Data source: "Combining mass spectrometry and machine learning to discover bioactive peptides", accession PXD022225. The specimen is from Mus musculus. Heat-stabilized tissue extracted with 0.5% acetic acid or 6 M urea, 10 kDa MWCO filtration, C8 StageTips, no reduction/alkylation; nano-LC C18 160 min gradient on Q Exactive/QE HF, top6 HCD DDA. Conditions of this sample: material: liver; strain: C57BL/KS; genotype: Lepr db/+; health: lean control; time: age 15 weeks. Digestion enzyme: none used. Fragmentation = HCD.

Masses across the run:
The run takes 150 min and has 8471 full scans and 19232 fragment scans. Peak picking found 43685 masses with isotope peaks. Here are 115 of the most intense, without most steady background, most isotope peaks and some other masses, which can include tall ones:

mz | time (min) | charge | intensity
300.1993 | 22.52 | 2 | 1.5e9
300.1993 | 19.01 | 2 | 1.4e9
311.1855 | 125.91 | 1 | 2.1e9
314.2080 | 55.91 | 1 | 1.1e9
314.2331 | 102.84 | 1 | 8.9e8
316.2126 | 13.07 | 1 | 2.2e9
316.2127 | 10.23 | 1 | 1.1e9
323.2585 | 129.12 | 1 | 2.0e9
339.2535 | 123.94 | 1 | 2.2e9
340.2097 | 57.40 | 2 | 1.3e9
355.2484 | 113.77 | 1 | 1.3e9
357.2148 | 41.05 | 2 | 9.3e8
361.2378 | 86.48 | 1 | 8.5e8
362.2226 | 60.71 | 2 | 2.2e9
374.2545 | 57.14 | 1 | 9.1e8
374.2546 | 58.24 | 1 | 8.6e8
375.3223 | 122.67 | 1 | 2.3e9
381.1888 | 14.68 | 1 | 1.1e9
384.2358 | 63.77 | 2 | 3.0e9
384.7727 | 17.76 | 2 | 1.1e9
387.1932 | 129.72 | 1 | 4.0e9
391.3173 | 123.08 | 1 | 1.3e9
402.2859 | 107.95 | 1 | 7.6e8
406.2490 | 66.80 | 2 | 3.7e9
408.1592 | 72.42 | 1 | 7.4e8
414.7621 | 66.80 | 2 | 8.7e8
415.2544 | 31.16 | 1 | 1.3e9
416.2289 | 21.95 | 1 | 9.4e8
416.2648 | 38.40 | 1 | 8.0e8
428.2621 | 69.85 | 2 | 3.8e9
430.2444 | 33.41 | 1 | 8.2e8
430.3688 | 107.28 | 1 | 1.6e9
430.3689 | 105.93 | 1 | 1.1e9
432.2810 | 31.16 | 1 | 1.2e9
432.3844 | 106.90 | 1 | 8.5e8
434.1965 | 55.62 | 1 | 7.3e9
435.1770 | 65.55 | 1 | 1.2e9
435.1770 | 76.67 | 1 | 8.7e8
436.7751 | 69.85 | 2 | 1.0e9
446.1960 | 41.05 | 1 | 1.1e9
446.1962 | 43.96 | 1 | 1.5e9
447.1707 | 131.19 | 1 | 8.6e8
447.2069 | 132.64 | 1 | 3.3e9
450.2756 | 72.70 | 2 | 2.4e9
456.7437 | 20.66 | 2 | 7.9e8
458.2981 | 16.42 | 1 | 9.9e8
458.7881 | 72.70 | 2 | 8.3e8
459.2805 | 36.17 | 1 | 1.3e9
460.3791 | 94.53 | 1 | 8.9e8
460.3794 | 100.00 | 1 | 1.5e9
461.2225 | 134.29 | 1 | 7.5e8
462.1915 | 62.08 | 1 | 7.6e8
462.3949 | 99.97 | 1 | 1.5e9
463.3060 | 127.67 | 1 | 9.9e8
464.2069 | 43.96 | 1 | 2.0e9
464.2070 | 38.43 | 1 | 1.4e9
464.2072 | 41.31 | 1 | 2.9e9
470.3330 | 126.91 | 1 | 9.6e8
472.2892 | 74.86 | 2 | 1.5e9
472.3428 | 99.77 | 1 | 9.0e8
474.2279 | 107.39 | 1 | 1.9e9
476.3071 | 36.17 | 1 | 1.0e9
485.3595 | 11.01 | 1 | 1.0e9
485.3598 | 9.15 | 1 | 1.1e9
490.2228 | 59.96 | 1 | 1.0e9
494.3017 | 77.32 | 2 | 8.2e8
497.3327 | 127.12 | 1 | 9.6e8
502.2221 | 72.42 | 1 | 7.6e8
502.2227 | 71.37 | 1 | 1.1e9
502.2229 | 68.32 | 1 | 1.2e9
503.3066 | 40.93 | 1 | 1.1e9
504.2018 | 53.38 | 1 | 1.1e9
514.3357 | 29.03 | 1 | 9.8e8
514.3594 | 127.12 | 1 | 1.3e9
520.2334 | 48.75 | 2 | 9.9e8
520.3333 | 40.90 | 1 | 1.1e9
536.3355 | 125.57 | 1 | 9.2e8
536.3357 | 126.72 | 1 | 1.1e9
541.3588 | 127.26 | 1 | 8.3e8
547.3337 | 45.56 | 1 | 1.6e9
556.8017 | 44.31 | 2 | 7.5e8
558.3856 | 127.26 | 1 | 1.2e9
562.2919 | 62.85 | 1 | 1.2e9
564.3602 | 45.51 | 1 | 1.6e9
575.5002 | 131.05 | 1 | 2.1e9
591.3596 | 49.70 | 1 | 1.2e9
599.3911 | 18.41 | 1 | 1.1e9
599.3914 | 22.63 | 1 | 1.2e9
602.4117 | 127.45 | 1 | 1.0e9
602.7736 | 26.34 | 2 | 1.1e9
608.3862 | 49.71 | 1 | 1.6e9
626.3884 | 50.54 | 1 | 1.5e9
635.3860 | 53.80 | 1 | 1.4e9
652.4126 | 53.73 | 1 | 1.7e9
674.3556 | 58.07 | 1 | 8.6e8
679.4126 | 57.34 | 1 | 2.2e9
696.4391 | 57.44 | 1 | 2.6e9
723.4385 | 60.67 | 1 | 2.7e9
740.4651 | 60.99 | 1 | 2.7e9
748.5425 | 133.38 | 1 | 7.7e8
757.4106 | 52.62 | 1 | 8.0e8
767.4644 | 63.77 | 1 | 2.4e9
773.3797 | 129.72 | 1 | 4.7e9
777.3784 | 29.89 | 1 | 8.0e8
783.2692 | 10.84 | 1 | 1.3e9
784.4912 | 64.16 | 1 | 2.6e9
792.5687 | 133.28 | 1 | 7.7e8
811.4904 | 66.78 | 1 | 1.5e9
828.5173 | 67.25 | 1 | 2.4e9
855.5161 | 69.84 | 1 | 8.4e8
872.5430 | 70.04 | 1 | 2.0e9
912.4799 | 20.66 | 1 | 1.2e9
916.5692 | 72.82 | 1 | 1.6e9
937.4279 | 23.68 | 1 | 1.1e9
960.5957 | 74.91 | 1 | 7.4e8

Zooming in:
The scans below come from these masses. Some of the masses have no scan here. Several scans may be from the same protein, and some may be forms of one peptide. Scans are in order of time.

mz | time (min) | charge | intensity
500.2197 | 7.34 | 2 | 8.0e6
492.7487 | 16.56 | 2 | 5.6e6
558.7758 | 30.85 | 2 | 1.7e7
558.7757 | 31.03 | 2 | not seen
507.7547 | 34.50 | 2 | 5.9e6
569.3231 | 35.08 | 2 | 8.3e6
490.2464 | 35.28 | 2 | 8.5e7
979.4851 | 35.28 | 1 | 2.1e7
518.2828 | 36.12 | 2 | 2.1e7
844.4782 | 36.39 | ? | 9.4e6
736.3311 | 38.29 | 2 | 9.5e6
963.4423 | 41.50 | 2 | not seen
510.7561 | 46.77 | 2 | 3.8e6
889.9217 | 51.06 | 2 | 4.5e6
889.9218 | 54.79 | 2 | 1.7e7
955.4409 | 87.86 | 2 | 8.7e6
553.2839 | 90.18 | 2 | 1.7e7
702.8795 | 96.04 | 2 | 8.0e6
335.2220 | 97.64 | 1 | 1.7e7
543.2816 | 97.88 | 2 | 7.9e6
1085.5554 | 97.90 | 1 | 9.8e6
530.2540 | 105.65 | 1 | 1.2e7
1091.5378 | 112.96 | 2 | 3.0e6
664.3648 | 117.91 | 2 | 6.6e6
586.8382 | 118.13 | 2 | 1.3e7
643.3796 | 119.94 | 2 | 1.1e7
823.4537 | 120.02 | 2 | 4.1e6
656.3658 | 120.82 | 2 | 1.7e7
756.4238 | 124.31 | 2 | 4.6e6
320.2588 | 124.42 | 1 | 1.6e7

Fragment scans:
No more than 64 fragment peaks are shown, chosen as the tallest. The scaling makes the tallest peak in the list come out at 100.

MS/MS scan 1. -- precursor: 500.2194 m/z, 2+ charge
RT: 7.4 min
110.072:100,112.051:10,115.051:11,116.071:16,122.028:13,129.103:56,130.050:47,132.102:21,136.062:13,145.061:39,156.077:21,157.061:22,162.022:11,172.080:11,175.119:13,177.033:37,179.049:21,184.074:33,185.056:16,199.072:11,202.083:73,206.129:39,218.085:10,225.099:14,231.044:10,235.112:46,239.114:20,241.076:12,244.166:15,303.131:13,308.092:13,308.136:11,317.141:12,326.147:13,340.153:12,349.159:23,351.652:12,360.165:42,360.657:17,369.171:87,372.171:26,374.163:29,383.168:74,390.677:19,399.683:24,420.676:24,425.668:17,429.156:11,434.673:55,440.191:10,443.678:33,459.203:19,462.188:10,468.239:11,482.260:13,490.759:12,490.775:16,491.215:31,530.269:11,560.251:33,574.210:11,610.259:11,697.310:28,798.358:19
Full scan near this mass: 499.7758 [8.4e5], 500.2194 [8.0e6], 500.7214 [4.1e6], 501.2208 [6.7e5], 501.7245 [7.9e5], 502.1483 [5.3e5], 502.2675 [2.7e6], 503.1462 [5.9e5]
Marked peaks: 132.102 (y1+), 235.112 (y2+), 372.171 (y3+), 459.203 (y4+), 560.251 (y5+), 697.310 (y6+), 349.159 (y6++), 798.358 (y7+), 399.683 (y7++), 202.083 (b2+), 303.131 (b3+), 440.191 (b4+), 383.168 (b7++), 434.673 (b8++), 340.153 (y6-H2O++), 390.677 (y7-H2O++), 184.074 (b2-H2O+), 185.056 (b2-NH3+), 610.259 (b6-H2O+), 374.163 (b7-H2O++), 425.668 (b8-H2O++), 491.215 (p-H2O++), 225.099 (internal SH), 239.114 (internal TH), 241.076 (internal HC), 308.136 (internal HTS-H2O), 326.147 (internal HTS), 429.156 (internal TSHC), 110.072 (H immonium)
Top candidate: SNTHTSHCL
Certainty: secure
Lower-ranked matches: none found

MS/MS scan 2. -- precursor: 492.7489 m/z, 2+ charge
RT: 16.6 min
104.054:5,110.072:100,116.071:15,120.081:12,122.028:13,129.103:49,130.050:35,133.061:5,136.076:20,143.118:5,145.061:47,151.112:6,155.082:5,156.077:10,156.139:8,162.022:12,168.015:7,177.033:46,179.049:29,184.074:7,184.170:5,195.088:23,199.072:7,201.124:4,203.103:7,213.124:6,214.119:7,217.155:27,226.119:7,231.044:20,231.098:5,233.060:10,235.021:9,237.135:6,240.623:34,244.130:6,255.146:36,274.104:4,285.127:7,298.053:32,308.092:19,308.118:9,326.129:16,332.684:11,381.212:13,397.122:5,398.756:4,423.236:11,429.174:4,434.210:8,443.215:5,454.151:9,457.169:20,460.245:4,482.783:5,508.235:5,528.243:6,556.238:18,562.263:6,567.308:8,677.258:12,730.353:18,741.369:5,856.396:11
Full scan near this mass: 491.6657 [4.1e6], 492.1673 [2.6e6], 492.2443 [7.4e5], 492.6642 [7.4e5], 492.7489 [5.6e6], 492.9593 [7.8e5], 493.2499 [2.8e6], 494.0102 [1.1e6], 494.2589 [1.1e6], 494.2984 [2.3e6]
Marked peaks: 255.146 (y2+), 423.236 (y4+), 741.369 (y7+), 856.396 (y8+), 244.130 (b2+), 562.263 (b5+), 730.353 (b7+), 434.210 (b8++), 237.135 (y2-H2O+), 226.119 (b2-H2O+), 110.072 (H immonium), 120.081 (F immonium)
Top candidate: KDGFNPAHV
Certainty: secure
Lower-ranked matches: none found

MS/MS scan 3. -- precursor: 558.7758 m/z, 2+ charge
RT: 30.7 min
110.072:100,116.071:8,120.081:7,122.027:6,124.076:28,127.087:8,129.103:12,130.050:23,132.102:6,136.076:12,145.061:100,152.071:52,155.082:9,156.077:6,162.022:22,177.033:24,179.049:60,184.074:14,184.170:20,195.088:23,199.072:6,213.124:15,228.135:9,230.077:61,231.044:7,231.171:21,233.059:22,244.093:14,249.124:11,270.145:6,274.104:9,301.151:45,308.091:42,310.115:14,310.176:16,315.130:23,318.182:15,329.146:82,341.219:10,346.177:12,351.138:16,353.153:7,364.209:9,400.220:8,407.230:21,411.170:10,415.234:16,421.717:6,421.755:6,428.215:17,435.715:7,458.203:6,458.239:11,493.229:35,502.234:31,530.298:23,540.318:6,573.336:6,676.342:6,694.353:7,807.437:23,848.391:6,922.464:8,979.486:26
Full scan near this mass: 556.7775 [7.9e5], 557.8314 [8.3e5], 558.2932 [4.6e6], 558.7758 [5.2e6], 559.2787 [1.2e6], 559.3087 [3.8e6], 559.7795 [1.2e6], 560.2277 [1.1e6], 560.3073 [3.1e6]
Marked peaks: 132.102 (y1+), 694.353 (y5+), 807.437 (y6+), 922.464 (y7+), 979.486 (y8+), 195.088 (b2+), 310.115 (b3+), 435.715 (b7++), 493.229 (b8++), 676.342 (y5-H2O+), 110.072 (H immonium), 136.076 (Y immonium)
Top candidate: HGDIRQYDI
Certainty: probable
Lower-ranked matches: none found

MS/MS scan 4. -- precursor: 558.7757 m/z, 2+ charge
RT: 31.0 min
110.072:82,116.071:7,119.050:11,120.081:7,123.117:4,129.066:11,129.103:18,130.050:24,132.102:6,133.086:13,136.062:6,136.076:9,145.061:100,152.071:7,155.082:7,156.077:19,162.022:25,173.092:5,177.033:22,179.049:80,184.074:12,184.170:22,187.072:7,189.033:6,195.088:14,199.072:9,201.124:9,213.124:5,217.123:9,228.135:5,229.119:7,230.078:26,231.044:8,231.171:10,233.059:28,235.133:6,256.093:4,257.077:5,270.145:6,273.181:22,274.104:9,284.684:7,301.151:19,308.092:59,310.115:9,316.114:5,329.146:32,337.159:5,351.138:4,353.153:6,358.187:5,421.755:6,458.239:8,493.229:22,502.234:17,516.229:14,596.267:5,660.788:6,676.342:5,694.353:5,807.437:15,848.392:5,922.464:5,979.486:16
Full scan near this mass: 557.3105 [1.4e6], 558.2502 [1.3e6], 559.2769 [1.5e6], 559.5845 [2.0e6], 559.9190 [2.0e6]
The same precursor as scan 3 and at about the same time. The peaks in common include that scan's b2+, b3+, b8++, y1+, y5+, y6+, y7+ and y8+.
Marked peaks: 132.102 (y1+), 694.353 (y5+), 807.437 (y6+), 922.464 (y7+), 979.486 (y8+), 195.088 (b2+), 310.115 (b3+), 493.229 (b8++), 229.119 (y2-H2O+), 676.342 (y5-H2O+), 110.072 (H immonium), 136.076 (Y immonium)
Top candidate: HGDIRQYDI
Certainty: probable
Lower-ranked matches: none found

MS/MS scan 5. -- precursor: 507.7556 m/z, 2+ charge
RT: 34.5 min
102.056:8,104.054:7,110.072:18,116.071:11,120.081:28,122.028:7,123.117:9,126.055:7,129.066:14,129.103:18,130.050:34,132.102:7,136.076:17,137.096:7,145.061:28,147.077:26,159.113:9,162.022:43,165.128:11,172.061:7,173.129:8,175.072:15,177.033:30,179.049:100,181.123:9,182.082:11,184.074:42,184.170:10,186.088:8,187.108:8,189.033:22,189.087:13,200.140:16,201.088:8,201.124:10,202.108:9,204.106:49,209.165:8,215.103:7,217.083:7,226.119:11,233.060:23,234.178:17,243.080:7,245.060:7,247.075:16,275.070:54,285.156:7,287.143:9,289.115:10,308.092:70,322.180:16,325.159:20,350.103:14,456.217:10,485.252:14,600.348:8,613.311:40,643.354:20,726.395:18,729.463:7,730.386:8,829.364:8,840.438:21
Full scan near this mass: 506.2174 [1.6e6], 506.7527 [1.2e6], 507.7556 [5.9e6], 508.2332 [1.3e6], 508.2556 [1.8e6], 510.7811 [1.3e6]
Marked peaks: 182.082 (y1+), 485.252 (y3+), 613.311 (y4+), 726.395 (y5+), 840.438 (y6+), 175.072 (b2+), 289.115 (b3+), 147.077 (a2+), 120.081 (F immonium), 136.076 (Y immonium)
Top candidate: SSNIQRFY
Certainty: probable
Lower-ranked matches: none found

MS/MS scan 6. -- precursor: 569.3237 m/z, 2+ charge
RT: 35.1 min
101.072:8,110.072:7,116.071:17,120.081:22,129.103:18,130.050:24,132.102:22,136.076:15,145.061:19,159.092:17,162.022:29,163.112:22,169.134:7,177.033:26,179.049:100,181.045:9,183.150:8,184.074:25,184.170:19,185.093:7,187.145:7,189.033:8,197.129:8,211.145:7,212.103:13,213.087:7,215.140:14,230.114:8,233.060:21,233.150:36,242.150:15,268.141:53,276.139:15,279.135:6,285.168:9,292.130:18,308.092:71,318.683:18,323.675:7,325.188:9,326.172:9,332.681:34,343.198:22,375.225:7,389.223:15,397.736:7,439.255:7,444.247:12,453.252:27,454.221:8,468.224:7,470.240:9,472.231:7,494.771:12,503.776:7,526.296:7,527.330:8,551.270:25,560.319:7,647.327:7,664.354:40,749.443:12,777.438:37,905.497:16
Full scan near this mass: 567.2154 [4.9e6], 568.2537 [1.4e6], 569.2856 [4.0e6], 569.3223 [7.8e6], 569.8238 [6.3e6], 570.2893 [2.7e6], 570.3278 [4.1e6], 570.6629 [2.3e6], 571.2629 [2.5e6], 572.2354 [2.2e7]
Marked peaks: 132.102 (y1+), 233.150 (y2+), 285.168 (b2+), 551.270 (b4+), 276.139 (b4++), 664.354 (b5+), 332.681 (b5++), 777.438 (b6+), 389.223 (b6++), 905.497 (b7+), 453.252 (b7++), 503.776 (b8++), 215.140 (y2-H2O+), 343.198 (y3-H2O+), 268.141 (b2-NH3+), 647.327 (b5-NH3+), 323.675 (b5-H2O++), 444.247 (b7-H2O++), 494.771 (b8-H2O++), 101.072 (a1+), 749.443 (a6+), 560.319 (p-H2O++), 110.072 (H immonium)
Top candidate: QRHEIIQTL
Certainty: secure
Lower-ranked matches: none found

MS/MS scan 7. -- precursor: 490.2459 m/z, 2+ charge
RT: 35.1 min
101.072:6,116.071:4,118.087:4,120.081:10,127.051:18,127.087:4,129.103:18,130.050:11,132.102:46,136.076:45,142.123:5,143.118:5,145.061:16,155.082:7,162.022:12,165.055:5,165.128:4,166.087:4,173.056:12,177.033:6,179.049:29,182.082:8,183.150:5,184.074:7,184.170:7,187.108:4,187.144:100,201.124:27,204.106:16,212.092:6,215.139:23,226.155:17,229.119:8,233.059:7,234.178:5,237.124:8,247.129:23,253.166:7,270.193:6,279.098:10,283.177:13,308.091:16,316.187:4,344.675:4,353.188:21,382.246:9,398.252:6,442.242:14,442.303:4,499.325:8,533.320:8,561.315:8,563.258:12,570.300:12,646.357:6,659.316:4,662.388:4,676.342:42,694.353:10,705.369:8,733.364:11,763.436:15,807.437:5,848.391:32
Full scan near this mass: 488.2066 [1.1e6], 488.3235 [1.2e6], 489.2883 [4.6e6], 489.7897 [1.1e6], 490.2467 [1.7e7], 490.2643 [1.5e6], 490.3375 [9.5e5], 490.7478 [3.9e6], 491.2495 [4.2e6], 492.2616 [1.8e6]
Compared with scan 4, this peptide measures about 137.06 Da lighter. Recurring here: scan 4's y1+, y5+ and y6+. Shifted by that mass: scan 4's b3+ to 173.056 (b2+ here).
Marked peaks: 132.102 (y1+), 247.129 (y2+), 694.353 (y5+), 807.437 (y6+), 173.056 (b2+), 442.242 (b4+), 570.300 (b5+), 733.364 (b6+), 848.391 (b7+), 229.119 (y2-H2O+), 676.342 (y5-H2O+), 145.061 (a2+), 705.369 (a6+), 398.252 (internal IRQ), 561.315 (internal IRQY), 563.258 (internal RQYD), 101.072 (Q immonium), 136.076 (Y immonium)
Top candidate: GDIRQYDI
Certainty: secure
Lower-ranked matches: none found

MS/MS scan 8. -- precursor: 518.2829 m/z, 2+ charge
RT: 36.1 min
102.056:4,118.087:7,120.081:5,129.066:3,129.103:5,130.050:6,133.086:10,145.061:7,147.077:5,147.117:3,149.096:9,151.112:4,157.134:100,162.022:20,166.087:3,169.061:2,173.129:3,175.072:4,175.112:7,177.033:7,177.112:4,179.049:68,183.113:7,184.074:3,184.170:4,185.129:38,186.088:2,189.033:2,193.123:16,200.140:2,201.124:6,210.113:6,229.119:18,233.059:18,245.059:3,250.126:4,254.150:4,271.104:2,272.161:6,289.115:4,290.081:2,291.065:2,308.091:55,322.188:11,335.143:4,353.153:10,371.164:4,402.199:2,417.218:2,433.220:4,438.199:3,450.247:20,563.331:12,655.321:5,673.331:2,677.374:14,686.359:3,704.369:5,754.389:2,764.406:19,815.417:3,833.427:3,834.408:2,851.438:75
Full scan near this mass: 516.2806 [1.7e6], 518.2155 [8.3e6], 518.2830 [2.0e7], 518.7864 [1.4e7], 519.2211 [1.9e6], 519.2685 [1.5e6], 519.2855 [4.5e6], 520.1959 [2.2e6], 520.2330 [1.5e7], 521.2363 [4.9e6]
Marked peaks: 166.087 (y1+), 322.188 (y2+), 450.247 (y3+), 563.331 (y4+), 677.374 (y5+), 764.406 (y6+), 851.438 (y7+), 185.129 (b2+), 272.161 (b3+), 433.220 (y3-NH3+), 833.427 (y7-H2O+), 834.408 (y7-NH3+), 417.218 (y7-H2O++), 254.150 (b3-H2O+), 157.134 (a2+), 147.077 (internal SS-CO), 173.129 (internal LS-CO), 175.072 (internal SS), 183.113 (internal LS-H2O), 201.124 (internal LS), 271.104 (internal SSN-H2O), 289.115 (internal SSN), 402.199 (internal LSSN), 120.081 (F immonium)
Top candidate: ALSSNIQRF
Certainty: secure
Lower-ranked matches: none found

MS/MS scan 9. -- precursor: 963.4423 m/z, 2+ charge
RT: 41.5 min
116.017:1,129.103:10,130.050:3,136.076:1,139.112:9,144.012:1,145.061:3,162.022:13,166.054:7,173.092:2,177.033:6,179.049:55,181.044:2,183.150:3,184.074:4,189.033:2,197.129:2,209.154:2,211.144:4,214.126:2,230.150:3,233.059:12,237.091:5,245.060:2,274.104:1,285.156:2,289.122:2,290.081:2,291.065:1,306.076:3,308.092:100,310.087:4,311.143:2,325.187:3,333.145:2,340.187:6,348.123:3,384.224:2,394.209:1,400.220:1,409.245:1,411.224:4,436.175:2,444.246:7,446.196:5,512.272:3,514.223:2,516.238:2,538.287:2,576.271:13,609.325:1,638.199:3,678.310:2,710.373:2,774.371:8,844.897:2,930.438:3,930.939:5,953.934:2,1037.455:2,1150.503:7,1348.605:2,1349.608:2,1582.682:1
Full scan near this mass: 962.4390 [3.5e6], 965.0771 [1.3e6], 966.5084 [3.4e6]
Marked peaks: 166.054 (y1+), 237.091 (y2+), 576.271 (y5+), 774.371 (y7+), 173.092 (y2-CH4SO+), 348.123 (y3-H2O+), 512.272 (y5-CH4SO+), 710.373 (y7-CH4SO+), 325.187 (b3-H2O+), 136.076 (Y immonium)
Top candidate: [Acetyl]-ATKCTKCGPGYPTPLEAM[Oxidation]
Certainty: uncertain
Lower-ranked matches: none found

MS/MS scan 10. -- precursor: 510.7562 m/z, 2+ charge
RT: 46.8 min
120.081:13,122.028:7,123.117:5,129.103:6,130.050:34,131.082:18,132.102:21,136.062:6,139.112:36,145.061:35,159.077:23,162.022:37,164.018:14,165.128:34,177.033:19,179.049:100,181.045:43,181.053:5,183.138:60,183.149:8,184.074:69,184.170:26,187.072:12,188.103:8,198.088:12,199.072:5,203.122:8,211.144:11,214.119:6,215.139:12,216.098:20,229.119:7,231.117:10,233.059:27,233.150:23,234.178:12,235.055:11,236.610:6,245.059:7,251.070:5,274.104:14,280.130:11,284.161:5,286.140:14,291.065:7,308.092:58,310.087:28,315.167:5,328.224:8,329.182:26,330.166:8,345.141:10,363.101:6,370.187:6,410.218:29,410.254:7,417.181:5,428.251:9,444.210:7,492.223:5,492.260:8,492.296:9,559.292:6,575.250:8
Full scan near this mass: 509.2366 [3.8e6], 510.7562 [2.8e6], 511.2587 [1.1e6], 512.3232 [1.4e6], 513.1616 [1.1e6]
Marked peaks: 132.102 (y1+), 233.150 (y2+), 159.077 (b2+), 216.098 (b3+), 345.141 (b4+), 444.210 (b5+), 575.250 (b6+), 215.139 (y2-H2O+), 329.182 (y3-H2O+), 330.166 (y3-NH3+), 428.251 (y4-H2O+), 559.292 (y5-H2O+), 198.088 (b3-H2O+), 131.082 (a2+), 188.103 (a3+)
Top candidate: ASGEVMVNTL
Certainty: secure
Lower-ranked matches: none found

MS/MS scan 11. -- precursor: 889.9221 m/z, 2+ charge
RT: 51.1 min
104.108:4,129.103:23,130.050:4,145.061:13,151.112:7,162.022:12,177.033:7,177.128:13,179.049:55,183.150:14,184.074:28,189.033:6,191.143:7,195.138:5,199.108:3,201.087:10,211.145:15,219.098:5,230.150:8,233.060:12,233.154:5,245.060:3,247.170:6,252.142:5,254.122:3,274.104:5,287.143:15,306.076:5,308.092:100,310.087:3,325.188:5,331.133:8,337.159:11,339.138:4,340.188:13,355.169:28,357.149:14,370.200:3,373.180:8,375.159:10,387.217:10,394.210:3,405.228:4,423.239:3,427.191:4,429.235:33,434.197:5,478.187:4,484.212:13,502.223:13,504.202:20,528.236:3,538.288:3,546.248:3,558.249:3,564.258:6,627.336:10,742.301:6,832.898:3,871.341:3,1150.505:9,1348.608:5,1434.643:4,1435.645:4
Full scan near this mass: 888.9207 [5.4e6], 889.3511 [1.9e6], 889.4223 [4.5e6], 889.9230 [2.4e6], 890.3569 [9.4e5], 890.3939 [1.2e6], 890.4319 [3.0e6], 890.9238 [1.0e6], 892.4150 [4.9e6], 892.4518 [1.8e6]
Marked peaks: 219.098 (y2+), 429.235 (y4+), 627.336 (y6+), 201.087 (y2-H2O+), 325.188 (b3-H2O+)
Top candidate: [Acetyl]-ATKCTKCGPGYPTPLEA
Certainty: uncertain
Lower-ranked matches: none found

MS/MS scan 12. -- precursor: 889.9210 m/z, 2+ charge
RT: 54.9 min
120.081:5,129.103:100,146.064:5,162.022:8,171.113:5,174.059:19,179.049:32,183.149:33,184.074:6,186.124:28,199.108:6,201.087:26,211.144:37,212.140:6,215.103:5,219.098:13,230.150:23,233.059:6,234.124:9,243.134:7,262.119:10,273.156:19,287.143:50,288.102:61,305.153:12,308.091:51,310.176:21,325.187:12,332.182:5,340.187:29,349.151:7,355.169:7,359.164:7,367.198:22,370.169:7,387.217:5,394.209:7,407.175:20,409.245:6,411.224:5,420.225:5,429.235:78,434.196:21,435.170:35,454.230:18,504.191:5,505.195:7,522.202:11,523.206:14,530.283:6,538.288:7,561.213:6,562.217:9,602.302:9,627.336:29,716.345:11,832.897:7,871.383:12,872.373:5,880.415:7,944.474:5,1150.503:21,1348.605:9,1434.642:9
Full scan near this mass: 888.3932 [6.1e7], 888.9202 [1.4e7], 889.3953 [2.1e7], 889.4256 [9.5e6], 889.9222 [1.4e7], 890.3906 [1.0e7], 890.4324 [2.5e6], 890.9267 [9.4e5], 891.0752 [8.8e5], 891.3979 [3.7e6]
Marked peaks: 219.098 (y2+), 332.182 (y3+), 429.235 (y4+), 530.283 (y5+), 627.336 (y6+), 944.474 (y9+), 215.103 (b2+), 201.087 (y2-H2O+), 411.224 (y4-H2O+), 325.187 (b3-H2O+)
Top candidate: [Acetyl]-ATKCTKCGPGYPTPLEA
Certainty: probable
Lower-ranked matches: none found

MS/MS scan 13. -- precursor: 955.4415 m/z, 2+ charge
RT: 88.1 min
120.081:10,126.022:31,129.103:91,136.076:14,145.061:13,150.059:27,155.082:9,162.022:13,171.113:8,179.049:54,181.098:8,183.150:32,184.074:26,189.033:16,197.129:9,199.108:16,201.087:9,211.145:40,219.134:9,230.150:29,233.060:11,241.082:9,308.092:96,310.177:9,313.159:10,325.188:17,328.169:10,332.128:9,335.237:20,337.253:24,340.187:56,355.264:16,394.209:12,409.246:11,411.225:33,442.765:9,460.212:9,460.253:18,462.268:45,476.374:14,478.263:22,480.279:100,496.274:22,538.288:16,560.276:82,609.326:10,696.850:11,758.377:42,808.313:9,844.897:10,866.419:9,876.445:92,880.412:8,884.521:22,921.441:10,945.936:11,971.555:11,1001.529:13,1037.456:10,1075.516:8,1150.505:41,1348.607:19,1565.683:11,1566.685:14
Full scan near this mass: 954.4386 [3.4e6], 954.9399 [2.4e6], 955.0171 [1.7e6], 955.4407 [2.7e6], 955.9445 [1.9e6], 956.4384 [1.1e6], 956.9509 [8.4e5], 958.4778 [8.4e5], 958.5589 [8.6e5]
Compared with scan 12, the neutral mass is about 131.04 Da heavier. Shifted by that mass: scan 12's y4+ to 560.276 (y5+ here), y6+ to 758.377 (y7+ here), y9+ to 1075.516 (y10+ here).
Marked peaks: 150.059 (y1+), 560.276 (y5+), 758.377 (y7+), 921.441 (y8+), 1075.516 (y10+), 332.128 (y3-H2O+), 325.188 (b3-H2O+), 136.076 (Y immonium)
Top candidate: [Acetyl]-ATKCTKCGPGYPTPLEAM
Certainty: probable
Lower-ranked matches: none found

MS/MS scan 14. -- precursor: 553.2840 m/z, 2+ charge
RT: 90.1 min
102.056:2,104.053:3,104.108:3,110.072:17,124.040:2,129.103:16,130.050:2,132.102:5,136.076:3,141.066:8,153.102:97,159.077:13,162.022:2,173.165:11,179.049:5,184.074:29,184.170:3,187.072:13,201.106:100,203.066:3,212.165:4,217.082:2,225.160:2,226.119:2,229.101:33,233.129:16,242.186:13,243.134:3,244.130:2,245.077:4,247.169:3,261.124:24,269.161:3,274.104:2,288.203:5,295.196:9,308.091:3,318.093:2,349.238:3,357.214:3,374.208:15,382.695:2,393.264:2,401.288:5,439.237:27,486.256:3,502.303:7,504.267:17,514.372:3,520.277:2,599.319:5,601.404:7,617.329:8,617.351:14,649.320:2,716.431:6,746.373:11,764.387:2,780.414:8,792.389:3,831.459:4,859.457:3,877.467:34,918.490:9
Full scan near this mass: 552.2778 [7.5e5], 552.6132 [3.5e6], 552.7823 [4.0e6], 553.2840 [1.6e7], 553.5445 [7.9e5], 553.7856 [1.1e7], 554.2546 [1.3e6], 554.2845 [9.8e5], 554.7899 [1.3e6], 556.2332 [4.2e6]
Marked peaks: 132.102 (y1+), 504.267 (y4+), 617.351 (y5+), 780.414 (y6+), 877.467 (y7+), 439.237 (y7++), 229.101 (b2+), 243.134 (y2-H2O+), 486.256 (y4-H2O+), 859.457 (y7-H2O+), 201.106 (a2+), 357.214 (internal LKD), 374.208 (internal PYL), 502.303 (internal PYLK), 520.277 (internal YLKD), 617.329 (internal PYLKD), 746.373 (internal PYLKDE), 102.056 (E immonium), 104.053 (M immonium), 136.076 (Y immonium)
Top candidate: PMPYLKDEL
Certainty: probable
Lower-ranked matches: none found

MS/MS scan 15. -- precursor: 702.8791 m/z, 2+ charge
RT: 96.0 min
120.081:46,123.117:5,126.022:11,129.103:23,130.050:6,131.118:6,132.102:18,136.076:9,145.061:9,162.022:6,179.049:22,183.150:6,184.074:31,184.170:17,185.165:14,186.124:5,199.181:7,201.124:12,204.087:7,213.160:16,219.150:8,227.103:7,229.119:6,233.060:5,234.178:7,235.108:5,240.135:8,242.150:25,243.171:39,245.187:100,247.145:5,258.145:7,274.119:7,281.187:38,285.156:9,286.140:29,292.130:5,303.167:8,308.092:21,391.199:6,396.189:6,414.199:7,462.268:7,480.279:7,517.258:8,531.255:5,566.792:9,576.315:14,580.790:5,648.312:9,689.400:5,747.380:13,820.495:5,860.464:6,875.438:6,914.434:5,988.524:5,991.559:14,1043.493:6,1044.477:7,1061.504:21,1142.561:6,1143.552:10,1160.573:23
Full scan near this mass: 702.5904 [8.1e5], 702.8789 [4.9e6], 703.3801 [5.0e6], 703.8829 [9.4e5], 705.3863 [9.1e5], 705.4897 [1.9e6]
Marked peaks: 132.102 (y1+), 245.187 (y2+), 820.495 (y8+), 991.559 (y10+), 286.140 (b3+), 414.199 (b4+), 914.434 (b10+), 1061.504 (b11+), 531.255 (b11++), 1160.573 (b12+), 580.790 (b12++), 396.189 (b4-H2O+), 1043.493 (b11-H2O+), 1044.477 (b11-NH3+), 1142.561 (b12-H2O+), 1143.552 (b12-NH3+), 145.061 (a2+), 258.145 (a3+), 274.119 (internal GSF-H2O), 292.130 (internal GSF), 391.199 (internal GSFV), 120.081 (F immonium)
Top candidate: GDLQGNGKGSFVLL
Certainty: secure
Lower-ranked matches: none found

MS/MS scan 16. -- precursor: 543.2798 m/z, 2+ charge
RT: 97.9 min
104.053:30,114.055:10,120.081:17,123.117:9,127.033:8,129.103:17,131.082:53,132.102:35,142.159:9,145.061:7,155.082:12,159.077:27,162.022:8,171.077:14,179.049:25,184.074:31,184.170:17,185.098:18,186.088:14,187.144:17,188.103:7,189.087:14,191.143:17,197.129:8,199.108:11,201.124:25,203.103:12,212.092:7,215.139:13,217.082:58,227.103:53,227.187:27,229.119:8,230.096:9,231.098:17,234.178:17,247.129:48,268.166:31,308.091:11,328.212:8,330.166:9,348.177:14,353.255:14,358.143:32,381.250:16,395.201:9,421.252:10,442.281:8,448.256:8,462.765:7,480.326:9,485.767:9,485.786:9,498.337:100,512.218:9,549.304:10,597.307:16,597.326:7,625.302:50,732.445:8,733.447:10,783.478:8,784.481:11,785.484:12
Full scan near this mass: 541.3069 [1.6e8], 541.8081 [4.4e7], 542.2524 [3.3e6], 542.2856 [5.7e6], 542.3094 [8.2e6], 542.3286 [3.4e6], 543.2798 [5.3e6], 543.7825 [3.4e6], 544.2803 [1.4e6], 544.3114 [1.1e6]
Marked peaks: 132.102 (y1+), 247.129 (y2+), 348.177 (y3+), 227.103 (b2+), 358.143 (b3+), 512.218 (b5+), 625.302 (b6+), 229.119 (y2-H2O+), 330.166 (y3-H2O+), 199.108 (a2+), 597.307 (a6+), 268.166 (internal PGL), 381.250 (internal PGLI), 597.326 (internal PGLITD), 104.053 (M immonium)
Top candidate: PEMPGLITDI
Certainty: secure
Lower-ranked matches: none found

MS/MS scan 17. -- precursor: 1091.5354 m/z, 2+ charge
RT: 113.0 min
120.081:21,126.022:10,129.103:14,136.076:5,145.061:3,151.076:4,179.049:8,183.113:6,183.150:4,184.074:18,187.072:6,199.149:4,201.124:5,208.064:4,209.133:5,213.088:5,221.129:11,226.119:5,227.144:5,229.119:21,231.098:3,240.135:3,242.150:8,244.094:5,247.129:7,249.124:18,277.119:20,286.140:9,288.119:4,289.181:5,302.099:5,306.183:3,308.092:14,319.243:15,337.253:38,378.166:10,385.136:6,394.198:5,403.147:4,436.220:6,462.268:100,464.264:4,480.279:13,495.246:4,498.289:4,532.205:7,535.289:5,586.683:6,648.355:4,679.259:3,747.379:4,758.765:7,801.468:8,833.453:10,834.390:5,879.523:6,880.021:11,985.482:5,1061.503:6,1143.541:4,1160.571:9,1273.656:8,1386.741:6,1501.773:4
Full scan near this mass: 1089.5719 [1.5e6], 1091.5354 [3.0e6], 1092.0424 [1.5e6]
Against scan 15, this peptide measures about 777.31 Da heavier. Recurring here: that scan's b3+, b11+ and b12+.
Marked peaks: 247.129 (y2+), 394.198 (y3+), 495.246 (y4+), 286.140 (b3+), 1061.503 (b11+), 1160.571 (b12+), 1273.656 (b13+), 1386.741 (b14+), 1501.773 (b15+), 229.119 (y2-H2O+), 1143.541 (b12-NH3+), 145.061 (a2+), 120.081 (F immonium)
Top candidate: GDLQGNGKGSFVLLDGETFEV
Certainty: probable
Lower-ranked matches: none found

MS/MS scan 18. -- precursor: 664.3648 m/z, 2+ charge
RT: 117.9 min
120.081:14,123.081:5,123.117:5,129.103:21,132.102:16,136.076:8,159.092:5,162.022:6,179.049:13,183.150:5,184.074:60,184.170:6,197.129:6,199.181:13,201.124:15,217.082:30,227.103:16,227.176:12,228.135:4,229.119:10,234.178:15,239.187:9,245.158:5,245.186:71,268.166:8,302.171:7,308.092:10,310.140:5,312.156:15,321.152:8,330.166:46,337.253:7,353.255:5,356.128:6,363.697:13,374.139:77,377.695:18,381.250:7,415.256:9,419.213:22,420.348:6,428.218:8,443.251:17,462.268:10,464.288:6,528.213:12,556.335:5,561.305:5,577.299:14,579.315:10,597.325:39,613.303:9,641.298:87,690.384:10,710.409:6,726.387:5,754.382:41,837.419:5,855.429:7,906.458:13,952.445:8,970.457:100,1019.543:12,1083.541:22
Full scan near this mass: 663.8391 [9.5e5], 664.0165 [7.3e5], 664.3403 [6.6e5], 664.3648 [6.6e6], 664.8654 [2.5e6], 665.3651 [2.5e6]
Compared with scan 16, this peptide measures about 242.17 Da heavier. Recurring here: scan 16's b2+ and y1+. Moved by the same mass: scan 16's b5+ to 754.382 (b7+ here).
Marked peaks: 132.102 (y1+), 245.186 (y2+), 227.103 (b2+), 374.139 (b3+), 528.213 (b5+), 641.298 (b6+), 754.382 (b7+), 855.429 (b8+), 970.457 (b9+), 1083.541 (b10+), 227.176 (y2-H2O+), 556.335 (y5-H2O+), 310.140 (b3-CH4SO+), 356.128 (b3-H2O+), 577.299 (b6-CH4SO+), 690.384 (b7-CH4SO+), 837.419 (b8-H2O+), 906.458 (b9-CH4SO+), 952.445 (b9-H2O+), 1019.543 (b10-CH4SO+), 613.303 (a6+), 726.387 (a7+), 201.124 (internal DI-CO), 217.082 (internal TD), 229.119 (internal DI), 268.166 (internal PGL), 312.156 (internal ITD-H2O), 330.166 (internal ITD), 381.250 (internal PGLI), 443.251 (internal LITD), 597.325 (internal PGLITD)
Top candidate: PEM[Oxidation]PGLITDILL
Certainty: secure
Lower-ranked matches: none found

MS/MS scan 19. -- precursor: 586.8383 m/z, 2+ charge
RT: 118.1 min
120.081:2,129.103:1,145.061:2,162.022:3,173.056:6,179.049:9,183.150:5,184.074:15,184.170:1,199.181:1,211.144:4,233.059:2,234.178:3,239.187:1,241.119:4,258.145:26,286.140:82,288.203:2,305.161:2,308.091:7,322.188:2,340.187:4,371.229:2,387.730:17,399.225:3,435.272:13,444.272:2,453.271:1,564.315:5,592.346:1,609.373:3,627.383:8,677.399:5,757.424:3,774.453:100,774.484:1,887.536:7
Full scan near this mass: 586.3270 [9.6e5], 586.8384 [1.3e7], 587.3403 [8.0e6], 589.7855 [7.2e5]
Marked peaks: 322.188 (y2+), 435.272 (y3+), 564.315 (y4+), 677.399 (y5+), 774.453 (y6+), 387.730 (y6++), 887.536 (y7+), 444.272 (y7++), 173.056 (b2+), 286.140 (b3+), 399.225 (b4+), 305.161 (y2-NH3+), 757.424 (y6-NH3+), 145.061 (a2+), 258.145 (a3+), 371.229 (a4+), 183.150 (internal IP-CO), 211.144 (internal IP), 340.187 (internal PLE), 453.271 (internal IPLE), 609.373 (internal PLEIR), 120.081 (F immonium)
Top candidate: DGLIPLEIRF
Certainty: secure
Lower-ranked matches: none found

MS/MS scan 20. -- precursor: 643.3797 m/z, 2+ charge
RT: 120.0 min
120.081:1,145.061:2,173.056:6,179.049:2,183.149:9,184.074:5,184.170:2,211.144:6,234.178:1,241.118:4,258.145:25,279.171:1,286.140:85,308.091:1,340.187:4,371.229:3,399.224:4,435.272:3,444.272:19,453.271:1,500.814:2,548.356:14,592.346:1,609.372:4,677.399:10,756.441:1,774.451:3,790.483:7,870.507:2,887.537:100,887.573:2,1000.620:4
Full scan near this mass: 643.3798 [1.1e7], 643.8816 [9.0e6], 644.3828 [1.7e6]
Against scan 19, the neutral mass is about 113.08 Da heavier. Recurring here: scan 19's b2+, b3+ and b4+. Moved by the same mass: scan 19's y2+ to 435.272 (y3+ here), y3+ to 548.356 (y4+ here), y4+ to 677.399 (y5+ here), y5+ to 790.483 (y6+ here), y6+ to 887.537 (y7+ here).
Marked peaks: 279.171 (y2+), 435.272 (y3+), 548.356 (y4+), 677.399 (y5+), 790.483 (y6+), 887.537 (y7+), 444.272 (y7++), 1000.620 (y8+), 500.814 (y8++), 173.056 (b2+), 286.140 (b3+), 399.224 (b4+), 870.507 (y7-NH3+), 145.061 (a2+), 258.145 (a3+), 371.229 (a4+), 183.149 (internal IP-CO), 211.144 (internal IP), 340.187 (internal PLE), 453.271 (internal IPLE), 609.372 (internal PLEIR), 756.441 (internal PLEIRF), 120.081 (F immonium)
Top candidate: DGLIPLEIRFL
Certainty: secure
Lower-ranked matches: none found

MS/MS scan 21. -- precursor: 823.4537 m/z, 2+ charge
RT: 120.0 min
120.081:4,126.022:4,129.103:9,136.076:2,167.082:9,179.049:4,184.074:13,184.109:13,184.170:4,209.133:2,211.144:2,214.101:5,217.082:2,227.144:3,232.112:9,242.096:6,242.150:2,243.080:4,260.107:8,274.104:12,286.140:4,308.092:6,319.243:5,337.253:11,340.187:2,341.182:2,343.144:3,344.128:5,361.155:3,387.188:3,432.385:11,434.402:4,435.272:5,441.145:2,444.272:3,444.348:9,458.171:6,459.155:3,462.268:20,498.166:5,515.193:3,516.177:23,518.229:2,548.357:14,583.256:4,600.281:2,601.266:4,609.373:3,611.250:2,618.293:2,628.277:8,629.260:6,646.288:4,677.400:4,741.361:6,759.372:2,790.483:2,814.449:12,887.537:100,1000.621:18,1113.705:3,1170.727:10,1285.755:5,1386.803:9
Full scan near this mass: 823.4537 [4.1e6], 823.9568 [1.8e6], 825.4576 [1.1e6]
Relative to scan 20, the neutral mass is about 360.15 Da heavier. Recurring here: that scan's y3+, y4+, y5+, y6+, y7+, y7++ and y8+. Shifted by that mass: that scan's b3+ to 646.288 (b6+ here), b4+ to 759.372 (b7+ here).
Marked peaks: 435.272 (y3+), 548.357 (y4+), 677.400 (y5+), 790.483 (y6+), 887.537 (y7+), 444.272 (y7++), 1000.621 (y8+), 1113.705 (y9+), 1170.727 (y10+), 1285.755 (y11+), 1386.803 (y12+), 260.107 (b2+), 361.155 (b3+), 646.288 (b6+), 759.372 (b7+), 242.096 (b2-H2O+), 243.080 (b2-NH3+), 343.144 (b3-H2O+), 344.128 (b3-NH3+), 458.171 (b4-H2O+), 459.155 (b4-NH3+), 515.193 (b5-H2O+), 516.177 (b5-NH3+), 628.277 (b6-H2O+), 629.260 (b6-NH3+), 741.361 (b7-H2O+), 232.112 (a2+), 618.293 (a6+), 814.449 (p-H2O++), 211.144 (internal IP), 217.082 (internal TD), 274.104 (internal TDG), 286.140 (internal DGL), 340.187 (internal PLE), 387.188 (internal TDGL), 609.373 (internal PLEIR), 120.081 (F immonium)
Top candidate: QMTDGLIPLEIRFL
Certainty: secure
Lower-ranked matches: none found

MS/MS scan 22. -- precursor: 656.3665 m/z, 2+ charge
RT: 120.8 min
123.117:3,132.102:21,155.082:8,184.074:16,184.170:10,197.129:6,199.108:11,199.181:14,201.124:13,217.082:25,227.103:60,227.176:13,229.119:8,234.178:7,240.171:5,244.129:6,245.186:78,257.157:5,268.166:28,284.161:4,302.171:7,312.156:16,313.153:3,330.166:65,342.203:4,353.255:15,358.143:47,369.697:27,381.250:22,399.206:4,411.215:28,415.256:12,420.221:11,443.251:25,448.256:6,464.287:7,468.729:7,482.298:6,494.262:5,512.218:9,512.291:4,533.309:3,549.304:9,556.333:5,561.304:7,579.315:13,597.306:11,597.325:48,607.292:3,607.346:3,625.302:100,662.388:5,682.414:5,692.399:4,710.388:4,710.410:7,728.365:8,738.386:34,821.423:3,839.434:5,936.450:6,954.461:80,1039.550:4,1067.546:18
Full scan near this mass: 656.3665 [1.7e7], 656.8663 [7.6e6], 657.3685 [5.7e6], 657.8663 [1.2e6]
Relative to scan 18, this peptide measures about 16.00 Da lighter. Shared peaks include scan 18's b2+, y1+ and y2+. Moved by the same mass: scan 18's b3+ to 358.143, b5+ to 512.218, b6+ to 625.302, b7+ to 738.386, b8+ to 839.434.
Marked peaks: 132.102 (y1+), 245.186 (y2+), 227.103 (b2+), 358.143 (b3+), 512.218 (b5+), 625.302 (b6+), 738.386 (b7+), 839.434 (b8+), 954.461 (b9+), 1067.546 (b10+), 227.176 (y2-H2O+), 556.333 (y5-H2O+), 607.292 (b6-H2O+), 821.423 (b8-H2O+), 936.450 (b9-H2O+), 199.108 (a2+), 597.306 (a6+), 710.388 (a7+), 1039.550 (a10+), 155.082 (internal PG), 201.124 (internal DI-CO), 217.082 (internal TD), 229.119 (internal DI), 268.166 (internal PGL), 312.156 (internal ITD-H2O), 330.166 (internal ITD), 342.203 (internal DIL), 381.250 (internal PGLI), 399.206 (internal MPGL), 443.251 (internal LITD), 482.298 (internal PGLIT), 597.325 (internal PGLITD)
Top candidate: PEMPGLITDILL
Certainty: secure
Lower-ranked matches: none found

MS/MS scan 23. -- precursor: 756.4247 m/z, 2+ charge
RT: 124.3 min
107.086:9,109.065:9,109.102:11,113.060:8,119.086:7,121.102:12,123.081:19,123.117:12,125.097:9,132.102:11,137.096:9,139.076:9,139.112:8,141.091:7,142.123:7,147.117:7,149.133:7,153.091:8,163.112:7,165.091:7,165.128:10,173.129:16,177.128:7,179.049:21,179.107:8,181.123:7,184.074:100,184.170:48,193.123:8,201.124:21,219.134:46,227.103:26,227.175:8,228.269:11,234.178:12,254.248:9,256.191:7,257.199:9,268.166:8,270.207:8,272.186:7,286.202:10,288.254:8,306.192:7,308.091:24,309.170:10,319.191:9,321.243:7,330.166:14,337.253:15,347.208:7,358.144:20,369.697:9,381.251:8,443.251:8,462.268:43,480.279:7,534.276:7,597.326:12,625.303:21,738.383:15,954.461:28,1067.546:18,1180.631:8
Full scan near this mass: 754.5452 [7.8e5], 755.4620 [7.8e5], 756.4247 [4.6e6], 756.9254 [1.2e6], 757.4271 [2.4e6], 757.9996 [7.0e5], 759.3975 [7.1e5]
Compared with scan 22, the neutral mass is about 200.12 Da heavier. Shared peaks include scan 22's b2+, b3+, b6+, b7+, b9+, b10+ and y1+.
Marked peaks: 132.102 (y1+), 219.134 (y2+), 227.103 (b2+), 358.144 (b3+), 625.303 (b6+), 738.383 (b7+), 954.461 (b9+), 1067.546 (b10+), 1180.631 (b11+), 201.124 (y2-H2O+), 268.166 (internal PGL), 330.166 (internal ITD), 381.251 (internal PGLI), 443.251 (internal LITD), 597.326 (internal PGLITD)
Top candidate: PEMPGLITDILLSL
Certainty: secure
Lower-ranked matches: none found

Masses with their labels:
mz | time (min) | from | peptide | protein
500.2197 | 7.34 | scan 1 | SNTHTSHCL | Selenbp2
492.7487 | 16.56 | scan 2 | KDGFNPAHV | Selenbp2 (or a close relative)
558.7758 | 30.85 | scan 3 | HGDIRQYDI | Selenbp2 (or a close relative)
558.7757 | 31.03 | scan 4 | HGDIRQYDI | Selenbp2 (or a close relative)
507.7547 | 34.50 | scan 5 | SSNIQRFY | Selenbp2 (or a close relative)
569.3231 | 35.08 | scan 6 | QRHEIIQTL | Selenbp2 (or a close relative)
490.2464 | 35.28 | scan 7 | GDIRQYDI | Selenbp2 (or a close relative)
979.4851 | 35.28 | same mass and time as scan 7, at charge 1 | GDIRQYDI | Selenbp2 (or a close relative)
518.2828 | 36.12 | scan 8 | ALSSNIQRF | Selenbp2 (or a close relative)
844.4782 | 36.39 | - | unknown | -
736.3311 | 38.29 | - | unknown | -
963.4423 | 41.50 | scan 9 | [Acetyl]-ATKCTKCGPGYPTPLEAM[Oxidation] (uncertain) | Selenbp2, if the peptide is right
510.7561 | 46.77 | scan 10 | ASGEVMVNTL | Selenbp2
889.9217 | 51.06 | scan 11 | [Acetyl]-ATKCTKCGPGYPTPLEA (uncertain) | Selenbp2, if the peptide is right
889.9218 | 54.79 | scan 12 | [Acetyl]-ATKCTKCGPGYPTPLEA | Selenbp2
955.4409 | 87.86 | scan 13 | [Acetyl]-ATKCTKCGPGYPTPLEAM | Selenbp2
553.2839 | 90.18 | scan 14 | PMPYLKDEL | Selenbp2 (or a close relative)
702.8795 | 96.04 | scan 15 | GDLQGNGKGSFVLL | Selenbp2 (or a close relative)
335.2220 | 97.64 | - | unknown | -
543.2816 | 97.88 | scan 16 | PEMPGLITDI | Selenbp2 (or a close relative)
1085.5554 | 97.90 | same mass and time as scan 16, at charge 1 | PEMPGLITDI | Selenbp2 (or a close relative)
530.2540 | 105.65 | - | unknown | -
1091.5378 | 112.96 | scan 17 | GDLQGNGKGSFVLLDGETFEV | Selenbp2 (or a close relative)
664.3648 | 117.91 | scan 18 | PEM[Oxidation]PGLITDILL | Selenbp2 (or a close relative)
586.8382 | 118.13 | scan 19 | DGLIPLEIRF | Selenbp2 (or a close relative)
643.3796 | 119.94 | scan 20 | DGLIPLEIRFL | Selenbp2 (or a close relative)
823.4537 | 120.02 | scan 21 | QMTDGLIPLEIRFL | Selenbp2 (or a close relative)
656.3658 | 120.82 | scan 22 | PEMPGLITDILL | Selenbp2 (or a close relative)
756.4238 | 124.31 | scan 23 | PEMPGLITDILLSL | Selenbp2 (or a close relative)
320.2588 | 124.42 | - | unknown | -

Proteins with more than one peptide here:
- Scans 1, 2, 3, 4, 5, 6, 7, 8, 10, 12, 13, 14, 15, 16, 17, 18, 19, 20, 21, 22 and 23: 19 peptides of Selenium-binding protein 2 (Selenbp2, Q63836). These scans cover residues 2-19, 64-72, 134-173, 211-219, 234-256, 269-278, 304-317 and 329-337 of its 472 residues. 15 of the peptides could also come from a close relative. Scans 9 and 11 may belong here too.